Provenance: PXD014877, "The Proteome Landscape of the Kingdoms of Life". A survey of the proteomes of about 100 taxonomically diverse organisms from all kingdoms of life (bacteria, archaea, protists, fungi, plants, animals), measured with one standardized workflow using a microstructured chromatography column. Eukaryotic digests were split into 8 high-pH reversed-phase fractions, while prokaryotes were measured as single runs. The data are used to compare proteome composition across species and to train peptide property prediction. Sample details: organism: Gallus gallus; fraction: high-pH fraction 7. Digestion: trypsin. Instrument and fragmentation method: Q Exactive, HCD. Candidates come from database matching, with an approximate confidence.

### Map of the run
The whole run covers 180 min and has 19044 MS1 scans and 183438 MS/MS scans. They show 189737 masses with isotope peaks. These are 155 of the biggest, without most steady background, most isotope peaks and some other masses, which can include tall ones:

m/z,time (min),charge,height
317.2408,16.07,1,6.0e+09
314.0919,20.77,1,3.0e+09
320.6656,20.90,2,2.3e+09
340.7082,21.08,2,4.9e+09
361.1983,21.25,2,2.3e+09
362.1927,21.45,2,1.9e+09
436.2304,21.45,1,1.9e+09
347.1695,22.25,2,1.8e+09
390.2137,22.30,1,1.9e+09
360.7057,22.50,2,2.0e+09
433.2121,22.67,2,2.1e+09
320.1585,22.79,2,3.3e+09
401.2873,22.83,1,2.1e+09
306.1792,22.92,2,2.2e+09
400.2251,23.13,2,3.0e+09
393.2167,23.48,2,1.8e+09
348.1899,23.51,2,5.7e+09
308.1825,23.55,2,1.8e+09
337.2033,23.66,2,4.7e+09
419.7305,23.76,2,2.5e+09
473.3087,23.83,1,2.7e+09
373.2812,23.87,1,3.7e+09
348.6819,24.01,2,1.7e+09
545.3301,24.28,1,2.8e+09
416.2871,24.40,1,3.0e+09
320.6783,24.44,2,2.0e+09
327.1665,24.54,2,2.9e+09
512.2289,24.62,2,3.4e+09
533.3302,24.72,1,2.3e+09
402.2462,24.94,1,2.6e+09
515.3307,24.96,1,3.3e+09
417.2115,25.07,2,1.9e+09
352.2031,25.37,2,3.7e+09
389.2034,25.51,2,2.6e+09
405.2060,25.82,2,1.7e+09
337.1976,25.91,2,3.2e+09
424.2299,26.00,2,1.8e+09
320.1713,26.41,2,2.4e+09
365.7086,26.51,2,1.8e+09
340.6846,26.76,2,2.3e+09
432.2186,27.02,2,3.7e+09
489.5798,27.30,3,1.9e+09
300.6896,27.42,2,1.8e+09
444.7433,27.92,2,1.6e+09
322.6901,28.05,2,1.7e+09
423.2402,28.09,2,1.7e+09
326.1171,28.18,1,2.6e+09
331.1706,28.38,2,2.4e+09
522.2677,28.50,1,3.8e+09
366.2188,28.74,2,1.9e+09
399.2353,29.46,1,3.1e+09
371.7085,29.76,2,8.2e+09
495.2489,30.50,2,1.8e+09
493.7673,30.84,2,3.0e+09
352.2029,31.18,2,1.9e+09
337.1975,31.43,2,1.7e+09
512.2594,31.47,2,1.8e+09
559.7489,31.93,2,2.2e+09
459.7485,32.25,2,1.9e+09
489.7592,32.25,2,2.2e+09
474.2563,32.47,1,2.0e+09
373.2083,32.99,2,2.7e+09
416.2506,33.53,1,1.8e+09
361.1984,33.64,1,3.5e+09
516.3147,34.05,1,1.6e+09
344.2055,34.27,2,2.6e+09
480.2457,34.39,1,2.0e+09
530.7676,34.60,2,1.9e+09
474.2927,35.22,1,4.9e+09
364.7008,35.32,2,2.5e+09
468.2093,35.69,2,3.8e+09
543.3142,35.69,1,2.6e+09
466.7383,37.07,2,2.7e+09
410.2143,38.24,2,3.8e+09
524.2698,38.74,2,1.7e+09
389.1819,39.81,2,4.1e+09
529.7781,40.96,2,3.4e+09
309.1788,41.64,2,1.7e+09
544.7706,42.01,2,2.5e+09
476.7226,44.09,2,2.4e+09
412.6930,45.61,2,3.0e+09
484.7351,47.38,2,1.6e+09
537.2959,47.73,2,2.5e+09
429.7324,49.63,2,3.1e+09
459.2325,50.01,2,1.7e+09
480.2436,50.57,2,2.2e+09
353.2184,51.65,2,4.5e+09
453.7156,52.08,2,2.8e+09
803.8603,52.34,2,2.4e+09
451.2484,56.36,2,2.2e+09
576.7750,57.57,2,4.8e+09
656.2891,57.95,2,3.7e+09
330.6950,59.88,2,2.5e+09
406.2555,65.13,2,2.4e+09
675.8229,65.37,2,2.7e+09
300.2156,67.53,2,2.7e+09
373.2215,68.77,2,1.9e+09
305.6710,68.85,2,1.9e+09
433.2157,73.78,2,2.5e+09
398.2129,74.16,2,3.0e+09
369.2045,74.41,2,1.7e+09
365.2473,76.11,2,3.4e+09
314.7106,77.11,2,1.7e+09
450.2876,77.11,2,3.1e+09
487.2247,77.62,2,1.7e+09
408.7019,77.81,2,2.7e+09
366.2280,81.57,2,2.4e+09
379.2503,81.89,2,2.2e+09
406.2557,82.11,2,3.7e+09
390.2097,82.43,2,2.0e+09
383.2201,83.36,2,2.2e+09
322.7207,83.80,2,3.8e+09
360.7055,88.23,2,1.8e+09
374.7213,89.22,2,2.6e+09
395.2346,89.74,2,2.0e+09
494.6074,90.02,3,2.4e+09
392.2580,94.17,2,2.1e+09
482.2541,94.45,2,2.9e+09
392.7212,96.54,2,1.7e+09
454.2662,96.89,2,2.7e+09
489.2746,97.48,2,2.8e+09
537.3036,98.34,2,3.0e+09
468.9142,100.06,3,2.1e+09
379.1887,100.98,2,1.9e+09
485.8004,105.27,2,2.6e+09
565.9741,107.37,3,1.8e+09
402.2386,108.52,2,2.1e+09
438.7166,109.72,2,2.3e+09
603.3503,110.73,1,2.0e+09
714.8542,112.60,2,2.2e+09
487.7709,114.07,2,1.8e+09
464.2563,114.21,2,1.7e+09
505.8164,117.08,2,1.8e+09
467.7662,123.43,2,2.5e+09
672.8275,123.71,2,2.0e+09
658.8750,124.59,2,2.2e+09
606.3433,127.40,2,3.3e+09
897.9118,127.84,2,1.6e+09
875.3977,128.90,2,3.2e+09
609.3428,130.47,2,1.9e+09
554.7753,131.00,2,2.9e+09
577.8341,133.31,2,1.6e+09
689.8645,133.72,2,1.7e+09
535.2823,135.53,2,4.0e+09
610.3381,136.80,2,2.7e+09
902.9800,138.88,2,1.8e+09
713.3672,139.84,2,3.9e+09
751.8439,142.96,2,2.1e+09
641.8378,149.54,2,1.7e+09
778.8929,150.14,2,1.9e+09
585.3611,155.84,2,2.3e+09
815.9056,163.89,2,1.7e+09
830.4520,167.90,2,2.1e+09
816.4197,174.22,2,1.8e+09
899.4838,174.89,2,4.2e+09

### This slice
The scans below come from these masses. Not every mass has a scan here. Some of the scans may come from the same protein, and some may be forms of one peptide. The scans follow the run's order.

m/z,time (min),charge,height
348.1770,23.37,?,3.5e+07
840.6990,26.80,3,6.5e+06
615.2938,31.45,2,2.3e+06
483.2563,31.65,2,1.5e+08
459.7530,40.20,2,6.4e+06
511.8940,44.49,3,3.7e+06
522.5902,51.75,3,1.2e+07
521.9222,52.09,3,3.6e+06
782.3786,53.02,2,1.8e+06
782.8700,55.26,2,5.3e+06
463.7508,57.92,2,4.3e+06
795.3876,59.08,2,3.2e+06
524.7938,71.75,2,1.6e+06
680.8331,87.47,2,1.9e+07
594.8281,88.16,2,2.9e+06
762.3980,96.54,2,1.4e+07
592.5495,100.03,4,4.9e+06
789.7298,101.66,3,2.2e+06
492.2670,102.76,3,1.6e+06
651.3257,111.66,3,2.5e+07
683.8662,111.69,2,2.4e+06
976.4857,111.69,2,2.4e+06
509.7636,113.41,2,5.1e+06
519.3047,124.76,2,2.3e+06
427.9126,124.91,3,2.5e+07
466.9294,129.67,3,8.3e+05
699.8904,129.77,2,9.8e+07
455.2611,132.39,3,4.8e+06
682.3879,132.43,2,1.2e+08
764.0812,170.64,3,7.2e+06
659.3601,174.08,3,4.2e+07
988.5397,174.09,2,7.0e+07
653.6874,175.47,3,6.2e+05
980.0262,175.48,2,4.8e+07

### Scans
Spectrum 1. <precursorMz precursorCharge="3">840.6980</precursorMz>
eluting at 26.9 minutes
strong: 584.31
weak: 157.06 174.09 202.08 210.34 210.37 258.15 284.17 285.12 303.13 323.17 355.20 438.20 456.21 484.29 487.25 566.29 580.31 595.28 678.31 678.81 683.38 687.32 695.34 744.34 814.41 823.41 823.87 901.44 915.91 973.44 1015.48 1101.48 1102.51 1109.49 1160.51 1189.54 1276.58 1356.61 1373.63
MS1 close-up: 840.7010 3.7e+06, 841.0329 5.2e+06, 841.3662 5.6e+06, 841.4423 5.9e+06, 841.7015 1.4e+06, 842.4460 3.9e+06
Best match: NSTGSQDGQASNPSSSNSSQDSLHK
Match probability: 0.99
From: PTPRF interacting protein alpha 1 (PPFIA1, A0A8V1A772)
Peak annotations:
174.09  a2
202.08  b2
284.17  y2
285.12  b3-H2O
303.13  b3
484.29  y4
595.28  y11^2+
678.31  y13-H2O^2+
678.81  y13-NH3^2+
687.32  y13^2+
744.34  y14^2+
814.41  y7
901.44  y8
915.91  y18^2+
973.44  y19^2+
1015.48  y9
1102.51  y10
1109.49  y22^2+
1189.54  y11
1276.58  y12
1356.61  y13-NH3
1373.63  y13

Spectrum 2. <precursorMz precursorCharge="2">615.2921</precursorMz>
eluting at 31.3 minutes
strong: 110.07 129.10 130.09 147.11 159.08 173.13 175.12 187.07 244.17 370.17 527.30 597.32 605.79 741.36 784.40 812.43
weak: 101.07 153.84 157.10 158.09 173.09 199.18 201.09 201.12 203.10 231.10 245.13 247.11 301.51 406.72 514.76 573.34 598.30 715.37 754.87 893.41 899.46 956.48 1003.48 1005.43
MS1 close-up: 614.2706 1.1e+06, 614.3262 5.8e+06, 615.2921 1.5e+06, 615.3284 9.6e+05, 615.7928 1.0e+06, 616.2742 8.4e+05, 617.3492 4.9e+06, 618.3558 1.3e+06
Best match: EATSVHDLNDK via the M+1 peak
Match probability: 0.45
From: PTPRF interacting protein alpha 1 (PPFIA1, A0A8V1A772), if the peptide is right
Peak annotations:
110.07  immonium H
129.10  y1-H2O
130.09  y1-NH3
147.11  y1
173.09  a2
201.09  b2
514.76  y9^2+
605.79  prec-H2O^2+
741.36  y6

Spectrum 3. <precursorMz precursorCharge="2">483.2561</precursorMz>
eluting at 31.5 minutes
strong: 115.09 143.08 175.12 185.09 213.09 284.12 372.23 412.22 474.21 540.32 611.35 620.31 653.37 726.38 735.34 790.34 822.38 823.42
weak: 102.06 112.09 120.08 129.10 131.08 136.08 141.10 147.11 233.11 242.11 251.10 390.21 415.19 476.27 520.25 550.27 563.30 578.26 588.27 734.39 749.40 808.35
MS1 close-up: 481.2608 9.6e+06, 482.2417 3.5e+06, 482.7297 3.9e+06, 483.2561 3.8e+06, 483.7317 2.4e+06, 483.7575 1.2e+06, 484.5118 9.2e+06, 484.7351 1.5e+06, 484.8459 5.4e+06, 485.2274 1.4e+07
Best match: AAPDAPAPGAK
Match probability: 0.99
From: Histone H1.01 (P08284)
Peak annotations:
115.09  a2
129.10  y1-H2O
143.08  b2
147.11  y1
185.09  internal PD-CO
213.09  internal PD
284.12  internal APD
372.23  y4
412.22  y9^2+
540.32  y6
611.35  y7
726.38  y8

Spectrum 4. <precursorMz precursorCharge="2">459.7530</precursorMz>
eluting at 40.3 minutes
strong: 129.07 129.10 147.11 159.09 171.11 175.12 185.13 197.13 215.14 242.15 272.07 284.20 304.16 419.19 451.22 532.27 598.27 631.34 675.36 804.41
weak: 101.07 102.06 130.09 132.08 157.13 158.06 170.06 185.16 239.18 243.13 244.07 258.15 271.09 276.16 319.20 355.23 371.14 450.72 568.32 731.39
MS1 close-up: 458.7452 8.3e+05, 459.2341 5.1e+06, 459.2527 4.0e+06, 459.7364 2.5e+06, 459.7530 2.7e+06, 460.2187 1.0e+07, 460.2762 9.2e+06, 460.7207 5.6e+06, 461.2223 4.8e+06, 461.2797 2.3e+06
Best match: LENEIATK via the M+1 peak
Match probability: 0.75
Could also be: LENELATK via the M+1 peak, probability 0.25
The sequence fits with Ile and with Leu.
From: PTPRF interacting protein alpha 1 (PPFIA1, A0A8V1A772)
Peak annotations, taking the likeliest candidate:
102.06  immonium E
129.10  y1-H2O
130.09  y1-NH3
147.11  y1
215.14  a2
243.13  b2
319.20  y3
675.36  y6
804.41  y7

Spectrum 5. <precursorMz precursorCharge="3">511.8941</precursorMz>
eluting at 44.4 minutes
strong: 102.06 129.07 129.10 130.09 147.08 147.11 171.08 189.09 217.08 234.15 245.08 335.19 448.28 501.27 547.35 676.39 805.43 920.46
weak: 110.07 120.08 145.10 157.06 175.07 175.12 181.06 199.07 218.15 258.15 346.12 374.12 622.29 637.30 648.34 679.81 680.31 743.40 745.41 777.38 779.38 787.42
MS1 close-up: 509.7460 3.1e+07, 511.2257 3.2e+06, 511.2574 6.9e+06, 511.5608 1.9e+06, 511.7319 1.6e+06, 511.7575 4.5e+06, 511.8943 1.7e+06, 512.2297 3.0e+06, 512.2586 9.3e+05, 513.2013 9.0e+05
Best match: SSDGSLC[Carbamidomethyl]HDENLAK via the M+1 peak
Match probability: 0.90
From: PTPRF interacting protein alpha 1 (PPFIA1, A0A8V1A772)
Peak annotations:
102.06  immonium E
110.07  immonium H
129.10  y1-H2O
130.09  y1-NH3
147.08  a2
147.11  y1
157.06  b2-H2O
175.07  b2
218.15  y2
622.29  y11^2+
679.81  y12^2+
680.31  y12^2+ 13C

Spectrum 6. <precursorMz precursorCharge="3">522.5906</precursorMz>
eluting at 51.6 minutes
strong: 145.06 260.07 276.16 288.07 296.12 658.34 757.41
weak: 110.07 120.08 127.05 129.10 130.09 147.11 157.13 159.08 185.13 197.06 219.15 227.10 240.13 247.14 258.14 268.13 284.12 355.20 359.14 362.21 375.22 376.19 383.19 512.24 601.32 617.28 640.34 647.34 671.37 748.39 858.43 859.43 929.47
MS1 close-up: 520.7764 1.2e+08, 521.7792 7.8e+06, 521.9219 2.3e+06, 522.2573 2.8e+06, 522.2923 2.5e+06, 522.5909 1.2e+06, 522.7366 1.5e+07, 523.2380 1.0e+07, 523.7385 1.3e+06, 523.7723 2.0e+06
Best match: TGETEVAQTGDISQK via the M+2 peak
Match probability: 0.90
From: Single stranded DNA binding protein 1 (SSBP1, E1BTE0)
Peak annotations:
129.10  y1-H2O
130.09  y1-NH3
147.11  y1
159.08  b2
258.14  y2-NH3
362.21  y3
617.28  b6
647.34  y6
748.39  y7
858.43  y8-H2O
859.43  y8-NH3
929.47  y9-H2O

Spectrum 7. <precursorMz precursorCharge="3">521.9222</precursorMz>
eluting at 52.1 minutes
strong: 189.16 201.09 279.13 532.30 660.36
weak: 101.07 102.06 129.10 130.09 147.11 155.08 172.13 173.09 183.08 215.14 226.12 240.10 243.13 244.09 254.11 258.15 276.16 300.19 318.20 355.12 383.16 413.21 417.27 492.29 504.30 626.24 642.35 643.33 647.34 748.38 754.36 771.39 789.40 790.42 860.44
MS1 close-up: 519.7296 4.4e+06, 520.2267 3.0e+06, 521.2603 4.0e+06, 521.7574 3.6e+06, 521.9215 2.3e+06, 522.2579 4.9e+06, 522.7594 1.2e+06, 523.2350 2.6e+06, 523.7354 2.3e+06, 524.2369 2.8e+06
Best match: TGETEVAQTGDISQK
Match probability: 0.60
From: Single stranded DNA binding protein 1 (SSBP1, E1BTE0), if the peptide is right
Peak annotations:
101.07  immonium Q
102.06  immonium E
129.10  y1-H2O
130.09  y1-NH3
147.11  y1
173.09  y3-NH3^2+
258.15  y2-NH3
647.34  y6
748.38  y7

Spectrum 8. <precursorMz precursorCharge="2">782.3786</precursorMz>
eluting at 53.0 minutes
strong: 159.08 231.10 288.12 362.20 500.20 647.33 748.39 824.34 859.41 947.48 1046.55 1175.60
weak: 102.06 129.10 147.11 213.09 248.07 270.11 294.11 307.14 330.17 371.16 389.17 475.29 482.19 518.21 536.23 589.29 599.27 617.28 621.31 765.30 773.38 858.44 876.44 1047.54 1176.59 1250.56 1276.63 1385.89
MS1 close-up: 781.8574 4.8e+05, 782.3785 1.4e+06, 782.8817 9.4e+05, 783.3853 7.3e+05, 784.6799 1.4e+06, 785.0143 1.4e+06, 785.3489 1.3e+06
Best match: TGETEVAQTGDISQK
Match probability: 0.99
From: Single stranded DNA binding protein 1 (SSBP1, E1BTE0)
Peak annotations:
102.06  immonium E
129.10  y1-H2O
147.11  y1
159.08  b2
213.09  internal ET-H2O
231.10  internal ET
270.11  b3-H2O
288.12  b3
330.17  internal TEV
362.20  y3
371.16  b4-H2O
389.17  b4
475.29  y4
500.20  b5-H2O
518.21  b5
599.27  b6-H2O
617.28  b6
647.33  y6
748.39  y7
773.38  prec-H2O^2+
858.44  y8-H2O
859.41  y8-NH3
876.44  y8
947.48  y9
1046.55  y10
1175.60  y11
1276.63  y12

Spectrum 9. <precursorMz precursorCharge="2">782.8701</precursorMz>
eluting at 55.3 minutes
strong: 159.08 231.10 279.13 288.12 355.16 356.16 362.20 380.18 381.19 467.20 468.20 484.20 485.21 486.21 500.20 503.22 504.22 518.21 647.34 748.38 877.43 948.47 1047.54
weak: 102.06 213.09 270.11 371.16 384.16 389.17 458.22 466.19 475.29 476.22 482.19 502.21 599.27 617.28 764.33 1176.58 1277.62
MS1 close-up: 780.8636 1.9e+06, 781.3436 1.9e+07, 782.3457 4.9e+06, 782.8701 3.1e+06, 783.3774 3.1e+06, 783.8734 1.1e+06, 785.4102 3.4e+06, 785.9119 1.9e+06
Against scan 8, this peptide measures about 0.98 Da heavier. Recurring here: scan 8's b3, b4, b5, b6, y3, y4, y6 and y7. Shifted by that mass: that scan's y8 to 877.43, y9 to 948.47, y10 to 1047.54, y11 to 1176.58, y12 to 1277.62.
Best match: TGETEVAQ[Deamidated]TGDISQK
Match probability: 0.99
From: Single stranded DNA binding protein 1 (SSBP1, E1BTE0)
Peak annotations:
102.06  immonium E
159.08  b2
213.09  internal ET-H2O
231.10  internal ET
270.11  b3-H2O
288.12  b3
362.20  y3
371.16  b4-H2O
389.17  b4
475.29  y4
500.20  b5-H2O
518.21  b5
599.27  b6-H2O
617.28  b6
647.34  y6
748.38  y7
877.43  y8
948.47  y9
1047.54  y10
1176.58  y11
1277.62  y12

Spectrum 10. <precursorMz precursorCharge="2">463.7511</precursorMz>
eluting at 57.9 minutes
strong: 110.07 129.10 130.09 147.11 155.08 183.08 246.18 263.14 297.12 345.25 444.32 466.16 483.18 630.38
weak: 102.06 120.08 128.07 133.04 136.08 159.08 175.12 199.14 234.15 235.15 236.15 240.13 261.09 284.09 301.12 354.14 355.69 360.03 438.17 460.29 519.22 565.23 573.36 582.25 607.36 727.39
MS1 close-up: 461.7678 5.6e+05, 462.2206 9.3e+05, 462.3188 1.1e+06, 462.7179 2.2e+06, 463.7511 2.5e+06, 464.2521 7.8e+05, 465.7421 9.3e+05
Best match: [Gln->pyro-Glu]-QANGEVVVK
Match probability: 0.99
From: Translocation protein SEC63 homolog (SEC63, A0A8V0YP44)
Peak annotations:
102.06  immonium E
129.10  y1-H2O
130.09  y1-NH3
147.11  y1
155.08  a2
183.08  b2
199.14  internal VV
246.18  y2
297.12  b3
301.12  internal NGE
345.25  y3
354.14  b4
444.32  y4
466.16  b5-NH3
483.18  b5
565.23  b6-NH3
573.36  y5
582.25  b6
630.38  y6
727.39  y7-NH3

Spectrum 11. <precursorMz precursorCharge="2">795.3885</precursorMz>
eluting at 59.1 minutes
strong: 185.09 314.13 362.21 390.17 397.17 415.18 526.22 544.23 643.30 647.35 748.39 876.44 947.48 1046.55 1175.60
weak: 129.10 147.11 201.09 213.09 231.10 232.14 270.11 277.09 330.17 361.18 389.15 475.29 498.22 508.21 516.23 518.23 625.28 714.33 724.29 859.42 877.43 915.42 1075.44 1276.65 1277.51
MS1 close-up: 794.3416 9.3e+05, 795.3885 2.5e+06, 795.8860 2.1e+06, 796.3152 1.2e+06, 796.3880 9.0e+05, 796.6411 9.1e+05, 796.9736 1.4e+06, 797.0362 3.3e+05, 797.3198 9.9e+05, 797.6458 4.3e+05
Compared with scan 8, this peptide measures about 26.02 Da heavier. The peaks in common include scan 8's y3, y4, y7, y8, y9, y10, y11 and y12. Shifted by that mass: scan 8's b2 to 185.09, b3 to 314.13, b4 to 415.18, b5 to 544.23, b6 to 643.30.
Best match: [Delta:H(2)C(2)]-TGETEVAQTGDISQK
Match probability: 0.90
From: Single stranded DNA binding protein 1 (SSBP1, E1BTE0)
Peak annotations:
129.10  y1-H2O
147.11  y1
185.09  b2
213.09  internal ET-H2O
231.10  internal ET
314.13  b3
330.17  internal TEV
362.21  y3
397.17  b4-H2O
415.18  b4
475.29  y4
516.23  a5
526.22  b5-H2O
544.23  b5
625.28  b6-H2O
643.30  b6
714.33  b7
748.39  y7
859.42  y8-NH3
876.44  y8
947.48  y9
1046.55  y10
1175.60  y11
1276.65  y12

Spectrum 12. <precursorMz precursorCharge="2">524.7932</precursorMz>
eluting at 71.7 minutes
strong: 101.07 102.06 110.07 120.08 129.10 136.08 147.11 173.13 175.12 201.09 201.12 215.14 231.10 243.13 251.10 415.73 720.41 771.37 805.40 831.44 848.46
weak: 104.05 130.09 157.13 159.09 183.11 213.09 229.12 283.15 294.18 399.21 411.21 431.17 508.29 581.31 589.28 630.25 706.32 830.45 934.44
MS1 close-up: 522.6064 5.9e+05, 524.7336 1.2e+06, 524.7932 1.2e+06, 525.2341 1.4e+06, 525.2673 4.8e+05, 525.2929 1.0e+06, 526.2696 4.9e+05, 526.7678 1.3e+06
Best match: TVQGLQQFK
Match probability: 0.99
From: Translocation protein SEC63 homolog (SEC63, A0A8V0YP44)
Peak annotations:
101.07  immonium Q
120.08  immonium F
129.10  y1-H2O
130.09  y1-NH3
147.11  y1
173.13  a2
183.11  b2-H2O
201.12  b2
294.18  y2
720.41  y6
831.44  y7-NH3
848.46  y7

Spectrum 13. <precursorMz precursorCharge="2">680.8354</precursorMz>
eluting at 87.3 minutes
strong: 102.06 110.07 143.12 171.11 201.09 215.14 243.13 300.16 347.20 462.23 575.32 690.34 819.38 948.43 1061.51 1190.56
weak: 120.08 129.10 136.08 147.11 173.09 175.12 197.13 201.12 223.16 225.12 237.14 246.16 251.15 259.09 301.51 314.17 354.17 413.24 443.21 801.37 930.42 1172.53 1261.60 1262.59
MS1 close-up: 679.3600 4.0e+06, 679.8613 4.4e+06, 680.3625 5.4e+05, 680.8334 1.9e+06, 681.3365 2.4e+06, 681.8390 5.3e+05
Best match: VAELEEDLDTAR
Match probability: 0.99
From: PTPRF interacting protein alpha 1 (PPFIA1, A0A8V1A772)
Peak annotations:
102.06  immonium E
143.12  a2
171.11  b2
173.09  internal TA
175.12  y1
201.09  internal AE
215.14  internal EL-CO
225.12  internal EL-H2O
243.13  internal EL
246.16  y2
259.09  internal EE
300.16  b3
314.17  internal AEL
347.20  y3
413.24  b4
443.21  internal AELE
462.23  y4
575.32  y5
690.34  y6
801.37  y7-H2O
819.38  y7
930.42  y8-H2O
948.43  y8
1061.51  y9
1190.56  y10
1261.60  y11

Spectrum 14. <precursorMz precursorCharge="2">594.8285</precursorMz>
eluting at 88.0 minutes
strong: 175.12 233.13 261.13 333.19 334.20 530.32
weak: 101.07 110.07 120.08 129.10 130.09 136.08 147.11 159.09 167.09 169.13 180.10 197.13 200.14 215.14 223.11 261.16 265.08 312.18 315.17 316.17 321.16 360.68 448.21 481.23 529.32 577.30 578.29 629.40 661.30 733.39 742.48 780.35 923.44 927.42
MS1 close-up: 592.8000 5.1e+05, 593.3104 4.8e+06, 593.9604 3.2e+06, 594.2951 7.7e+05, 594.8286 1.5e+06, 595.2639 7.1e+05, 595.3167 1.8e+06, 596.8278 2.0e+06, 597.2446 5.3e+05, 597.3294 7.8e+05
Best match: TSEEIVQLAAK
Match probability: 0.90
From: Large ribosomal subunit protein mL43 (MRPL43, A0A8V0Z6E3)
Peak annotations:
101.07  immonium Q
129.10  y1-H2O
130.09  y1-NH3
147.11  y1
200.14  y2-H2O
629.40  y6
742.48  y7

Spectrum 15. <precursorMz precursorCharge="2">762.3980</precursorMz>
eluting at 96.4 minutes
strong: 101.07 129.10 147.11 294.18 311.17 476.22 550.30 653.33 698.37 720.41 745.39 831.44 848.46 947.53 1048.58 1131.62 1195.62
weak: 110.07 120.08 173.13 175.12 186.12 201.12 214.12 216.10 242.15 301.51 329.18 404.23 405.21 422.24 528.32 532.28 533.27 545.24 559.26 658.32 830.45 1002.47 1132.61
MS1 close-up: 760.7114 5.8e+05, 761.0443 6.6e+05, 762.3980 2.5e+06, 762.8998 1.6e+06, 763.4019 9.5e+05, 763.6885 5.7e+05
Against scan 12, this peptide measures about 475.21 Da heavier. Recurring here: scan 12's y1, y2, y6 and y7.
Best match: LSQM[Oxidation]TVQGLQQFK
Match probability: 0.99
From: Translocation protein SEC63 homolog (SEC63, A0A8V0YP44)
Peak annotations:
101.07  immonium Q
120.08  immonium F
129.10  y1-H2O
147.11  y1
173.13  a2
201.12  b2
216.10  internal SQ
242.15  internal LQ
294.18  y2
311.17  b3-H2O
329.18  b3
404.23  y3-H2O
405.21  y3-NH3
422.24  y3
476.22  b4
533.27  y4-NH3
550.30  y4
559.26  b5-H2O
653.33  y11-H2O^2+
658.32  b6-H2O
720.41  y6
831.44  y7-NH3
848.46  y7
947.53  y8
1048.58  y9
1131.62  y10-CH4SO
1195.62  y10

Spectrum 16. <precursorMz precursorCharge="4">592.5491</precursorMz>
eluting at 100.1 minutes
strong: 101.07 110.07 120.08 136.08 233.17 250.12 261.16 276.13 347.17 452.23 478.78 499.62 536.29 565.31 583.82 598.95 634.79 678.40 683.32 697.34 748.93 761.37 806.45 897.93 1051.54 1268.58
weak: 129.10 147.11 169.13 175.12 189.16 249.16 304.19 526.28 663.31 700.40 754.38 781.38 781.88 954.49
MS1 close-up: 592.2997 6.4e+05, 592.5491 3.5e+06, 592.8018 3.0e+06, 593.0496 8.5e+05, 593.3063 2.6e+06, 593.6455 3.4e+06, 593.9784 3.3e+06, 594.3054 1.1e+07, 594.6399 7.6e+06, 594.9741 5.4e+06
Best match: IFQALPHEN[Deamidated]QHPSLTGYQTGK
Match probability: 0.60
Could also be: IFQALPHENQ[Deamidated]HPSLTGYQTGK, probability 0.20
The peaks do not settle the modification site.
From: Cystatin A (CSTA, A0A8V0ZET4), if the peptide is right
Peak annotations, taking the likeliest candidate:
101.07  immonium Q
110.07  immonium H
120.08  immonium F
129.10  y1-H2O
136.08  immonium Y
147.11  y1
233.17  a2
261.16  b2
347.17  internal FQA
526.28  y10^2+
598.95  y16^3+
754.38  y7
897.93  y16^2+
954.49  y9
1051.54  y10

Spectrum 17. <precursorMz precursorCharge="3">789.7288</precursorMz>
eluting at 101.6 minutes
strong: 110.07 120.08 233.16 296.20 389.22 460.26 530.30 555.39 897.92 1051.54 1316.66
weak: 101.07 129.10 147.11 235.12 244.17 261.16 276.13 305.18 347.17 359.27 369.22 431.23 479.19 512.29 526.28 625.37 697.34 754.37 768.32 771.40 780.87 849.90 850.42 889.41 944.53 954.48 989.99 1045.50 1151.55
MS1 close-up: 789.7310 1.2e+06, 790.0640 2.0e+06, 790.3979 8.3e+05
Best match: IFQALPHEN[Deamidated]QHPSLTGYQTGK
Match probability: 0.55
Could also be: IFQALPHENQ[Deamidated]HPSLTGYQTGK, probability 0.40
The peaks do not settle the modification site.
From: Cystatin A (CSTA, A0A8V0ZET4)
Peak annotations, taking the likeliest candidate:
101.07  immonium Q
110.07  immonium H
120.08  immonium F
129.10  y1-H2O
147.11  y1
233.16  a2
235.12  internal PH
261.16  b2
276.13  internal FQ
305.18  y3
347.17  internal FQA
389.22  b3
460.26  b4
479.19  internal PHEN[Deamidated]
526.28  y10^2+
754.37  y7
780.87  y14^2+
850.42  y8-NH3
889.41  y16-NH3^2+
897.92  y16^2+
989.99  y18^2+
1045.50  y19-NH3^2+
1316.66  b11

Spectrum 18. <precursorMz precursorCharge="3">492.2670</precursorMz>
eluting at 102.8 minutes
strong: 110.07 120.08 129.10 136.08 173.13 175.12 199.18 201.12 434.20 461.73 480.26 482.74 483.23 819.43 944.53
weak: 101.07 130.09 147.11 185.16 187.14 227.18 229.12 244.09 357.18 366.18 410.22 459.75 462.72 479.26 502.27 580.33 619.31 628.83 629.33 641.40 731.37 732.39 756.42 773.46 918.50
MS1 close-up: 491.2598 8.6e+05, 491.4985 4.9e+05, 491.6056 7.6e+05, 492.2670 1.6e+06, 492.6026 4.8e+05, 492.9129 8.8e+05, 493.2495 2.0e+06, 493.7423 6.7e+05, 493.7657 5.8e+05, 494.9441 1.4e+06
Best match: SIQDLVSLK[Carbamidomethyl]GSDR
Match probability: 0.75
From: Translocation protein SEC63 homolog (SEC63, A0A8V0YP44), if the peptide is right
Peak annotations:
101.07  immonium Q
173.13  a2
175.12  y1
201.12  b2
357.18  internal IQD
410.22  y7^2+
434.20  y4
459.75  y8^2+
619.31  y5
628.83  y11-H2O^2+
629.33  y11-NH3^2+
732.39  y6
819.43  y7
918.50  y8

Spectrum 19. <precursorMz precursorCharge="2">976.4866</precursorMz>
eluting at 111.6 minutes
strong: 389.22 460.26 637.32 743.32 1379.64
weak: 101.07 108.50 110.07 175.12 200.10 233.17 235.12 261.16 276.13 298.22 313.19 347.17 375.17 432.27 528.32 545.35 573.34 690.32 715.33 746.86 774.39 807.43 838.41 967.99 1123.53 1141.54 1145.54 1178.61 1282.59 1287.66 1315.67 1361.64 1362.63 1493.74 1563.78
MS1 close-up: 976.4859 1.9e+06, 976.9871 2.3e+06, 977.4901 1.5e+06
Best match: IFQALPHENQHPSLTGY
Match probability: 0.99
From: Cystatin A (CSTA, A0A8V0ZET4)
Peak annotations:
101.07  immonium Q
110.07  immonium H
200.10  internal QA
233.17  a2
235.12  internal PH
261.16  b2
276.13  internal FQ
313.19  internal QAL
347.17  internal FQA
389.22  b3
432.27  a4
460.26  b4
573.34  b5
637.32  y6
690.32  y12^2+
743.32  internal PHENQH
746.86  y13^2+
774.39  y7
967.99  prec-NH3^2+
1145.54  y10
1178.61  b10
1282.59  y11
1287.66  a11
1315.67  b11
1361.64  y12-H2O
1362.63  y12-NH3
1379.64  y12
1563.78  y14

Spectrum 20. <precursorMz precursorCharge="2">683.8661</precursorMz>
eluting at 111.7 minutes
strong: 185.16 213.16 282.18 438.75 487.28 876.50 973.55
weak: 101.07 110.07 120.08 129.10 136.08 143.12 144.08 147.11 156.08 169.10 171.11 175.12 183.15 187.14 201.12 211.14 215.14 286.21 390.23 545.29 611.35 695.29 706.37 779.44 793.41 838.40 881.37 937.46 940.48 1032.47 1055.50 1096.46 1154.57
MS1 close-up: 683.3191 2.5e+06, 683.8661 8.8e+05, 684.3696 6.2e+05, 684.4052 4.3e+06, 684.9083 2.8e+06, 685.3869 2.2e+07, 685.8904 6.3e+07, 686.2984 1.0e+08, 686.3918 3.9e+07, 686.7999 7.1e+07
Best match: VLVDFSGSTLNSK
Match probability: 0.99
From: Centrosomal protein of 44 kDa (CEP44, A0A8V0XED1)
Peak annotations:
120.08  immonium F
129.10  y1-H2O
147.11  y1
185.16  a2
213.16  b2
706.37  y7
793.41  y8
940.48  y9
1055.50  y10
1154.57  y11

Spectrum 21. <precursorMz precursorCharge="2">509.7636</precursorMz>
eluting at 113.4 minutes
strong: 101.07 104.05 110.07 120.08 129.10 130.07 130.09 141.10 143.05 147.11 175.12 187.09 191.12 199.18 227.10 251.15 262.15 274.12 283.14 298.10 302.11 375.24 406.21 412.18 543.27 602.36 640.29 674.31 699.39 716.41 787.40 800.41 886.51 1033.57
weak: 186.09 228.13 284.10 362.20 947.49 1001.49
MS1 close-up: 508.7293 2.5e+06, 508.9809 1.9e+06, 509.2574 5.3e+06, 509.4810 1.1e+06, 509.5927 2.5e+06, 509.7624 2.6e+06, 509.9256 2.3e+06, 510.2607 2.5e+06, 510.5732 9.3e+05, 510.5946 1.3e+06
Best match: DWNNLLSR via the M+1 peak
Match probability: 0.90
From: Centrosomal protein of 44 kDa (CEP44, A0A8V0XED1)
Peak annotations:
175.12  y1
262.15  y2
274.12  a2
284.10  b2-H2O
302.11  b2
375.24  y3
602.36  y5
716.41  y6

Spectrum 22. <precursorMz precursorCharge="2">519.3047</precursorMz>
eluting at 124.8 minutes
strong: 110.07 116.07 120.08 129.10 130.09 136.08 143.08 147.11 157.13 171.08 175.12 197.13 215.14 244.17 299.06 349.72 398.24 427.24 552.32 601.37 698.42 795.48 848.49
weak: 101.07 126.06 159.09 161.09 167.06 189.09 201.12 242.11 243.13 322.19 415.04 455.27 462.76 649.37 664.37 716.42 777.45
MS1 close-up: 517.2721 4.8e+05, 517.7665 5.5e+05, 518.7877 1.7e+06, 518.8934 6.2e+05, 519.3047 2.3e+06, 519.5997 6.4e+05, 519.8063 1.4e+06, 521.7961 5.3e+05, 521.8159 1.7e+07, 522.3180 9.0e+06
Best match: LAHVDLIEK
Match probability: 0.99
From: DNA-directed RNA polymerases I, II, and III subunit RPABC5 (POLR2L, P62875, Homo sapiens) (or a close relative)
Peak annotations:
110.07  immonium H
129.10  y1-H2O
130.09  y1-NH3
147.11  y1
157.13  a2
322.19  b3
427.24  y7^2+
462.76  y8^2+
649.37  b6
716.42  y6

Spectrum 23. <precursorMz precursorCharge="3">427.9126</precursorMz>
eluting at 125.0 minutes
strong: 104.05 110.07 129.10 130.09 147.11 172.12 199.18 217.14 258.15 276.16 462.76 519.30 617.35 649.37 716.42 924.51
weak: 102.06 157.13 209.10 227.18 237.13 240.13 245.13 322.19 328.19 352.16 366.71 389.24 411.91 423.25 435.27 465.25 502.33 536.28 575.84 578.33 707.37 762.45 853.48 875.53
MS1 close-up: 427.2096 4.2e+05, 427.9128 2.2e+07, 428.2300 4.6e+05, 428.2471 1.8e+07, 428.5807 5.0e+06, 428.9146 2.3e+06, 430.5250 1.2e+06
Compared with scan 22, this peptide measures about 244.12 Da heavier. Shared peaks include scan 22's y1, y6 and y8^2+.
Best match: MLLAHVDLIEK
Match probability: 0.99
From: DNA-directed RNA polymerases I, II, and III subunit RPABC5 (POLR2L, P62875, Homo sapiens) (or a close relative)
Peak annotations:
102.06  immonium E
104.05  immonium M
110.07  immonium H
129.10  y1-H2O
130.09  y1-NH3
147.11  y1
199.18  internal LL-CO
209.10  internal AH
217.14  a2
227.18  internal LL
237.13  internal HV
245.13  b2
258.15  y2-H2O
276.16  y2
322.19  internal LAH
328.19  internal VDL
352.16  internal HVD
389.24  y3
435.27  internal LLAH
462.76  y8^2+
465.25  internal HVDL
502.33  y4
519.30  y9^2+
575.84  y10^2+
617.35  y5
716.42  y6
853.48  y7
924.51  y8

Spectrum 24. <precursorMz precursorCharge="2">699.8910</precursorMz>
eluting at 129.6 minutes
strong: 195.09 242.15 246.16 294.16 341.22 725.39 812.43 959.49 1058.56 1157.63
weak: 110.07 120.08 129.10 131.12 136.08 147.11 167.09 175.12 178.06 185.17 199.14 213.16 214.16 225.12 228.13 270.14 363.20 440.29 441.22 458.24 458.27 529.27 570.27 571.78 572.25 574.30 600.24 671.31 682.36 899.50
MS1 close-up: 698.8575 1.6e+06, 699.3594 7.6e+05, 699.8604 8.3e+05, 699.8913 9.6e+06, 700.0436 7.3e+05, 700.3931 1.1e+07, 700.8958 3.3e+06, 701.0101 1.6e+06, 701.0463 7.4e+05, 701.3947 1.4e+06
Best match: LQVVFSPVAPDAR
Match probability: 0.99
From: Large ribosomal subunit protein mL43 (MRPL43, A0A8V0Z6E3)
Peak annotations:
120.08  immonium F
175.12  y1
199.14  internal VV
214.16  a2
225.12  b2-NH3
228.13  internal QV
242.15  b2
246.16  y2
341.22  b3
363.20  y7^2+
440.29  b4
458.24  y4
529.27  y5
725.39  y7
812.43  y8
959.49  y9
1058.56  y10
1157.63  y11

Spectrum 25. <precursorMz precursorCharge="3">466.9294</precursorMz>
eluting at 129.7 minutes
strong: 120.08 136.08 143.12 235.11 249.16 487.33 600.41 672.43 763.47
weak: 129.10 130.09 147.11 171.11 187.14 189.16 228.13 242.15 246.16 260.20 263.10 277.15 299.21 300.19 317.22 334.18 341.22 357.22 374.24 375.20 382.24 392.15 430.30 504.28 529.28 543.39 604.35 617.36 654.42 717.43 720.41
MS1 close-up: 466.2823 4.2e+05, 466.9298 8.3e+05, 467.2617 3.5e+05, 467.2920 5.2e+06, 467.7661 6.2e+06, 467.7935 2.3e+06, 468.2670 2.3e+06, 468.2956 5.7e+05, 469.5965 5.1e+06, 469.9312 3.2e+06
Best match: LQLQEDELAVLK
Match probability: 0.85
Peak annotations:
129.10  y1-H2O
130.09  y1-NH3
147.11  y1
242.15  b2
260.20  y2
430.30  y4
543.39  y5
654.42  y6-H2O
672.43  y6

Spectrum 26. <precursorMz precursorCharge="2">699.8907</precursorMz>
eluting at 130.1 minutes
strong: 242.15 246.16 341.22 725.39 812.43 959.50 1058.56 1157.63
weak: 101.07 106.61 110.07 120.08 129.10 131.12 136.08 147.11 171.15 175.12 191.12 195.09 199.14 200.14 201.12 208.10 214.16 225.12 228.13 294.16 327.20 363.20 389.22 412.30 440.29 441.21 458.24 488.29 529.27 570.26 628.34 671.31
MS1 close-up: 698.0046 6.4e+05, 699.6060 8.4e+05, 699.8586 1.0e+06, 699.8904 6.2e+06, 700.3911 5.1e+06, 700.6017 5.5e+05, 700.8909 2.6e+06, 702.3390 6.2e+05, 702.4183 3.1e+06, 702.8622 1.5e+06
Same precursor as scan 24. Recurring here: scan 24's y4, y5, y7, y7^2+, y8, y9, y10 and y11.
Best match: LQVVFSPVAPDAR
Match probability: 0.99
From: Large ribosomal subunit protein mL43 (MRPL43, A0A8V0Z6E3)
Peak annotations:
101.07  immonium Q
120.08  immonium F
171.15  internal VV-CO
175.12  y1
199.14  internal VV
200.14  internal QV-CO
214.16  a2
225.12  b2-NH3
228.13  internal QV
242.15  b2
246.16  y2
327.20  internal QVV
341.22  b3
363.20  y7^2+
440.29  b4
441.21  y4-NH3
458.24  y4
529.27  y5
628.34  y6
725.39  y7
812.43  y8
959.50  y9
1058.56  y10
1157.63  y11

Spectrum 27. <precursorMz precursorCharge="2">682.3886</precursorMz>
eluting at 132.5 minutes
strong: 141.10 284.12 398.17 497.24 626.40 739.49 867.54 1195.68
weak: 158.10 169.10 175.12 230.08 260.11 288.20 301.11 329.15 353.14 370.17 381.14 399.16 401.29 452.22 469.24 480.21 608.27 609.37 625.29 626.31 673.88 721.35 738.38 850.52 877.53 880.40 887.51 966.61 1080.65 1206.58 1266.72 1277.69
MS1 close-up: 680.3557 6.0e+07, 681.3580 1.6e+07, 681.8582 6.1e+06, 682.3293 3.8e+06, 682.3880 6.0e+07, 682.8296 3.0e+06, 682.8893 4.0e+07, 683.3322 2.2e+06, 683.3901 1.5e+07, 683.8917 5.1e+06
Best match: PADNVQIPQLIR
Match probability: 0.99
From: Translocation protein SEC63 homolog (SEC63, A0A8V0YP44)
Peak annotations:
141.10  a2
169.10  b2
175.12  y1
230.08  internal DN
284.12  b3
288.20  y2
301.11  internal ADN
329.15  internal DNV
370.17  a4
381.14  b4-NH3
398.17  b4
401.29  y3
469.24  a5
480.21  b5-NH3
497.24  b5
608.27  b6-NH3
609.37  y5-NH3
625.29  b6
626.40  y5
673.88  prec-NH3^2+
721.35  b7-NH3
738.38  b7
739.49  y6
850.52  y7-NH3
867.54  y7
966.61  y8
1080.65  y9
1195.68  y10
1266.72  y11

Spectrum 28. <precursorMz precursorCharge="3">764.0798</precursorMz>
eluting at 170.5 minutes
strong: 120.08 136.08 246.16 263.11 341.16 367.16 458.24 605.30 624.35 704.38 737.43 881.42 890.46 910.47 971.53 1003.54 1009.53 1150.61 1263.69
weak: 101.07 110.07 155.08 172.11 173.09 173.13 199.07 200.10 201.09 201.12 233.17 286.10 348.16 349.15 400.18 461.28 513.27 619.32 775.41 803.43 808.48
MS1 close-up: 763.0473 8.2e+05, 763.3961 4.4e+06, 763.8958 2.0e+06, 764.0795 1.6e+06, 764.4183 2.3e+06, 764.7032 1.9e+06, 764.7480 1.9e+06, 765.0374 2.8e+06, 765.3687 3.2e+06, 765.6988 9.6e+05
Best match: QATTIIADNVIFLSDNIK[Carbamidomethyl]EK
Match probability: 0.35
From: Single stranded DNA binding protein 1 (SSBP1, E1BTE0), if the peptide is right
Peak annotations:
101.07  a1
120.08  immonium F
172.11  a2
200.10  b2
400.18  internal ADNV
461.28  y3
803.43  y6
890.46  y7
910.47  b9-H2O
1003.54  y8
1009.53  b10-H2O
1150.61  y9
1263.69  y10

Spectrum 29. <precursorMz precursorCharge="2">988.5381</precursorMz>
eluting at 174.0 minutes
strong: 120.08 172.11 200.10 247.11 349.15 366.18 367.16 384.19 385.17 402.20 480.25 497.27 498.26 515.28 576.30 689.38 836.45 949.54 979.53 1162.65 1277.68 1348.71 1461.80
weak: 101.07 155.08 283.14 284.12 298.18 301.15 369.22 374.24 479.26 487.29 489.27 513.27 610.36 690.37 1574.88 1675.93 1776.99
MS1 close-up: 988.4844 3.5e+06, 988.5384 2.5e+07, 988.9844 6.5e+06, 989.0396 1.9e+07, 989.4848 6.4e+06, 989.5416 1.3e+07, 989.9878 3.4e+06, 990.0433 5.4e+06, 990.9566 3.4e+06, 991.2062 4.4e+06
Best match: QATTIIADNVIFLSDNIK
Match probability: 0.99
From: Single stranded DNA binding protein 1 (SSBP1, E1BTE0)
Peak annotations:
101.07  a1
120.08  immonium F
172.11  a2
200.10  b2
283.14  b3-H2O
284.12  b3-NH3
301.15  b3
374.24  y3
384.19  b4-H2O
385.17  b4-NH3
402.20  b4
487.29  a5
489.27  y4
497.27  b5-H2O
498.26  b5-NH3
515.28  b5
576.30  y5
610.36  b6-H2O
689.38  y6
836.45  y7
949.54  y8
979.53  prec-H2O^2+
1162.65  y10
1277.68  y11
1348.71  y12
1461.80  y13
1574.88  y14
1675.93  y15
1776.99  y16

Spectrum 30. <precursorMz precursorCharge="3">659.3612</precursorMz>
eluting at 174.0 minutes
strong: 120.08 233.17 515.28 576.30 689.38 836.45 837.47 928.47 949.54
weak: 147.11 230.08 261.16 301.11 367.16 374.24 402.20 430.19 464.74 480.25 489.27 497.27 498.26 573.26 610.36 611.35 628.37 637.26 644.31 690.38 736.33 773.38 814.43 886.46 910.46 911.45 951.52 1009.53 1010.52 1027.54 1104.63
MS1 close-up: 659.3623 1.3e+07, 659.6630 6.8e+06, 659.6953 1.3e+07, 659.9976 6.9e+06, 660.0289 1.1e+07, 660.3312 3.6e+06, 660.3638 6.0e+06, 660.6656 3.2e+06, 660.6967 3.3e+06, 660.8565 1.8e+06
The same neutral mass as scan 29, in a different charge state and at about the same time. Shared peaks include that scan's b4, b5, y3, y4, y5, y6, y7 and y8.
Best match: QATTIIADNVIFLSDNIK
Match probability: 0.99
From: Single stranded DNA binding protein 1 (SSBP1, E1BTE0)
Peak annotations:
120.08  immonium F
147.11  y1
230.08  internal DN
233.17  internal IF-CO
261.16  internal IF
301.11  internal ADN
374.24  y3
402.20  b4
430.19  internal LSDN
489.27  y4
497.27  b5-H2O
498.26  b5-NH3
515.28  b5
576.30  y5
610.36  b6-H2O
611.35  b6-NH3
628.37  b6
689.38  y6
814.43  b8
836.45  y7
910.46  b9-H2O
911.45  b9-NH3
928.47  b9
949.54  y8
1009.53  b10-H2O
1010.52  b10-NH3
1027.54  b10

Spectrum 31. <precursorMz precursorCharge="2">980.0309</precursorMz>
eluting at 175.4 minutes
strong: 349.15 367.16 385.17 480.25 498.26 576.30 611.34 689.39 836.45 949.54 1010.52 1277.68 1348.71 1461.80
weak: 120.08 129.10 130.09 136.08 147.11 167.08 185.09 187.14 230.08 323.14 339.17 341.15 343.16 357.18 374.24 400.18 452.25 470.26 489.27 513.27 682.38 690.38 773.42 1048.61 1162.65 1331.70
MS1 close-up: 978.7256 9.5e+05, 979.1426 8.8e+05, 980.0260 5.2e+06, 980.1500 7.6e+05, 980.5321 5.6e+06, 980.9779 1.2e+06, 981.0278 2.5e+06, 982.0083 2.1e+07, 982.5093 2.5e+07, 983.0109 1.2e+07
Compared with scan 29, this peptide measures about 17.01 Da lighter. The peaks in common include scan 29's y5, y6, y7, y8, y10, y11, y12 and y13. Shifted by that mass: scan 29's b5 to 498.26.
Best match: [Gln->pyro-Glu]-QATTIIADNVIFLSDNIK
Match probability: 0.90
From: Single stranded DNA binding protein 1 (SSBP1, E1BTE0)
Peak annotations:
120.08  immonium F
129.10  y1-H2O
130.09  y1-NH3
147.11  y1
230.08  internal DN
343.16  internal DNI
357.18  a4
367.16  b4-H2O
374.24  y3
385.17  b4
400.18  internal ADNV
470.26  a5
480.25  b5-H2O
489.27  y4
498.26  b5
576.30  y5
611.34  b6
682.38  b7
689.39  y6
836.45  y7
949.54  y8
1010.52  b10
1048.61  y9
1162.65  y10
1277.68  y11
1331.70  y12-NH3
1348.71  y12
1461.80  y13

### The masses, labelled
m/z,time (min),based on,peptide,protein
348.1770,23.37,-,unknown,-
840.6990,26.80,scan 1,NSTGSQDGQASNPSSSNSSQDSLHK,PPFIA1
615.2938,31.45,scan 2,EATSVHDLNDK via the M+1 peak (only a guess),"PPFIA1, if the peptide is right"
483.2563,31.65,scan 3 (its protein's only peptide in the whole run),AAPDAPAPGAK,Histone H1.01 (P08284) (rests on one peptide)
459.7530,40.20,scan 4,LENEIATK via the M+1 peak (I or L uncertain),PPFIA1
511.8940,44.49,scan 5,SSDGSLC[Carbamidomethyl]HDENLAK via the M+1 peak,PPFIA1
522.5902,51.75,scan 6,TGETEVAQTGDISQK via the M+2 peak,SSBP1
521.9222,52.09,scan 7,TGETEVAQTGDISQK (uncertain),"SSBP1, if the peptide is right"
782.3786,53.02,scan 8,TGETEVAQTGDISQK,SSBP1
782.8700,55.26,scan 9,TGETEVAQ[Deamidated]TGDISQK,SSBP1
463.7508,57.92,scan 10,[Gln->pyro-Glu]-QANGEVVVK,SEC63
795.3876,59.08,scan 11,[Delta:H(2)C(2)]-TGETEVAQTGDISQK,SSBP1
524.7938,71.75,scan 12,TVQGLQQFK,SEC63
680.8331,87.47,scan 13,VAELEEDLDTAR,PPFIA1
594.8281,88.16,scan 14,TSEEIVQLAAK,MRPL43
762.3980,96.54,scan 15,LSQM[Oxidation]TVQGLQQFK,SEC63
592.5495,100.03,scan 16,IFQALPHEN[Deamidated]QHPSLTGYQTGK (uncertain),"CSTA, if the peptide is right"
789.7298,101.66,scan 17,IFQALPHEN[Deamidated]QHPSLTGYQTGK (site uncertain),CSTA
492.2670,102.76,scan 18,SIQDLVSLK[Carbamidomethyl]GSDR (uncertain),"SEC63, if the peptide is right"
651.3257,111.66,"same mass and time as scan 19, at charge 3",IFQALPHENQHPSLTGY,CSTA
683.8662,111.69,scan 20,VLVDFSGSTLNSK,CEP44
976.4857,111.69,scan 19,IFQALPHENQHPSLTGY,CSTA
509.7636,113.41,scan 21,DWNNLLSR via the M+1 peak,CEP44
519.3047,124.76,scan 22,LAHVDLIEK,POLR2L (or a close relative)
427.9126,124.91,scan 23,MLLAHVDLIEK,POLR2L (or a close relative)
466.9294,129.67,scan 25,LQLQEDELAVLK,-
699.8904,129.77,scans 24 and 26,LQVVFSPVAPDAR,MRPL43
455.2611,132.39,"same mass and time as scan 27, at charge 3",PADNVQIPQLIR,SEC63
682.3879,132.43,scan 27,PADNVQIPQLIR,SEC63
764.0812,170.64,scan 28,QATTIIADNVIFLSDNIK[Carbamidomethyl]EK (only a guess),"SSBP1, if the peptide is right"
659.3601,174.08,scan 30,QATTIIADNVIFLSDNIK,SSBP1
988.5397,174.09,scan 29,QATTIIADNVIFLSDNIK,SSBP1
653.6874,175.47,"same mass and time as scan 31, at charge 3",[Gln->pyro-Glu]-QATTIIADNVIFLSDNIK,SSBP1
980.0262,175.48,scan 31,[Gln->pyro-Glu]-QATTIIADNVIFLSDNIK,SSBP1

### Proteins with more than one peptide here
- Scans 1, 4, 5 and 13: 4 peptides of PTPRF interacting protein alpha 1 (PPFIA1, A0A8V1A772). These scans cover residues 238-251, 280-291, 346-353 and 806-830 of its 1266 residues. Scan 2 may belong here too.
- Scans 6, 8, 9, 11, 29, 30 and 31: 2 peptides of Single stranded DNA binding protein 1 (SSBP1, E1BTE0). These scans cover residues 68-82 and 129-146 of its 149 residues. Scans 7 and 28 may belong here too.
- Scans 10, 12, 15 and 27: 4 peptides of Translocation protein SEC63 homolog (SEC63, A0A8V0YP44). These scans cover residues 268-279, 369-381 and 545-553 of its 750 residues. Scan 18 may belong here too.
- Scans 14, 24 and 26: 2 peptides of Large ribosomal subunit protein mL43 (MRPL43, A0A8V0Z6E3). These scans cover residues 29-41 and 93-103 of its 514 residues.
- Scans 17 and 19: 2 peptides of Cystatin A (CSTA, A0A8V0ZET4). These scans cover residues 93-113 of its 122 residues. Scan 16 may belong here too.
- Scans 20 and 21: 2 peptides of Centrosomal protein of 44 kDa (CEP44, A0A8V0XED1). These scans cover residues 151-163 and 271-278 of its 395 residues.
- Scans 22 and 23: 2 peptides of DNA-directed RNA polymerases I, II, and III subunit RPABC5 (POLR2L, P62875, Homo sapiens). These scans cover residues 48-58 of its 67 residues. Each could also come from a close relative.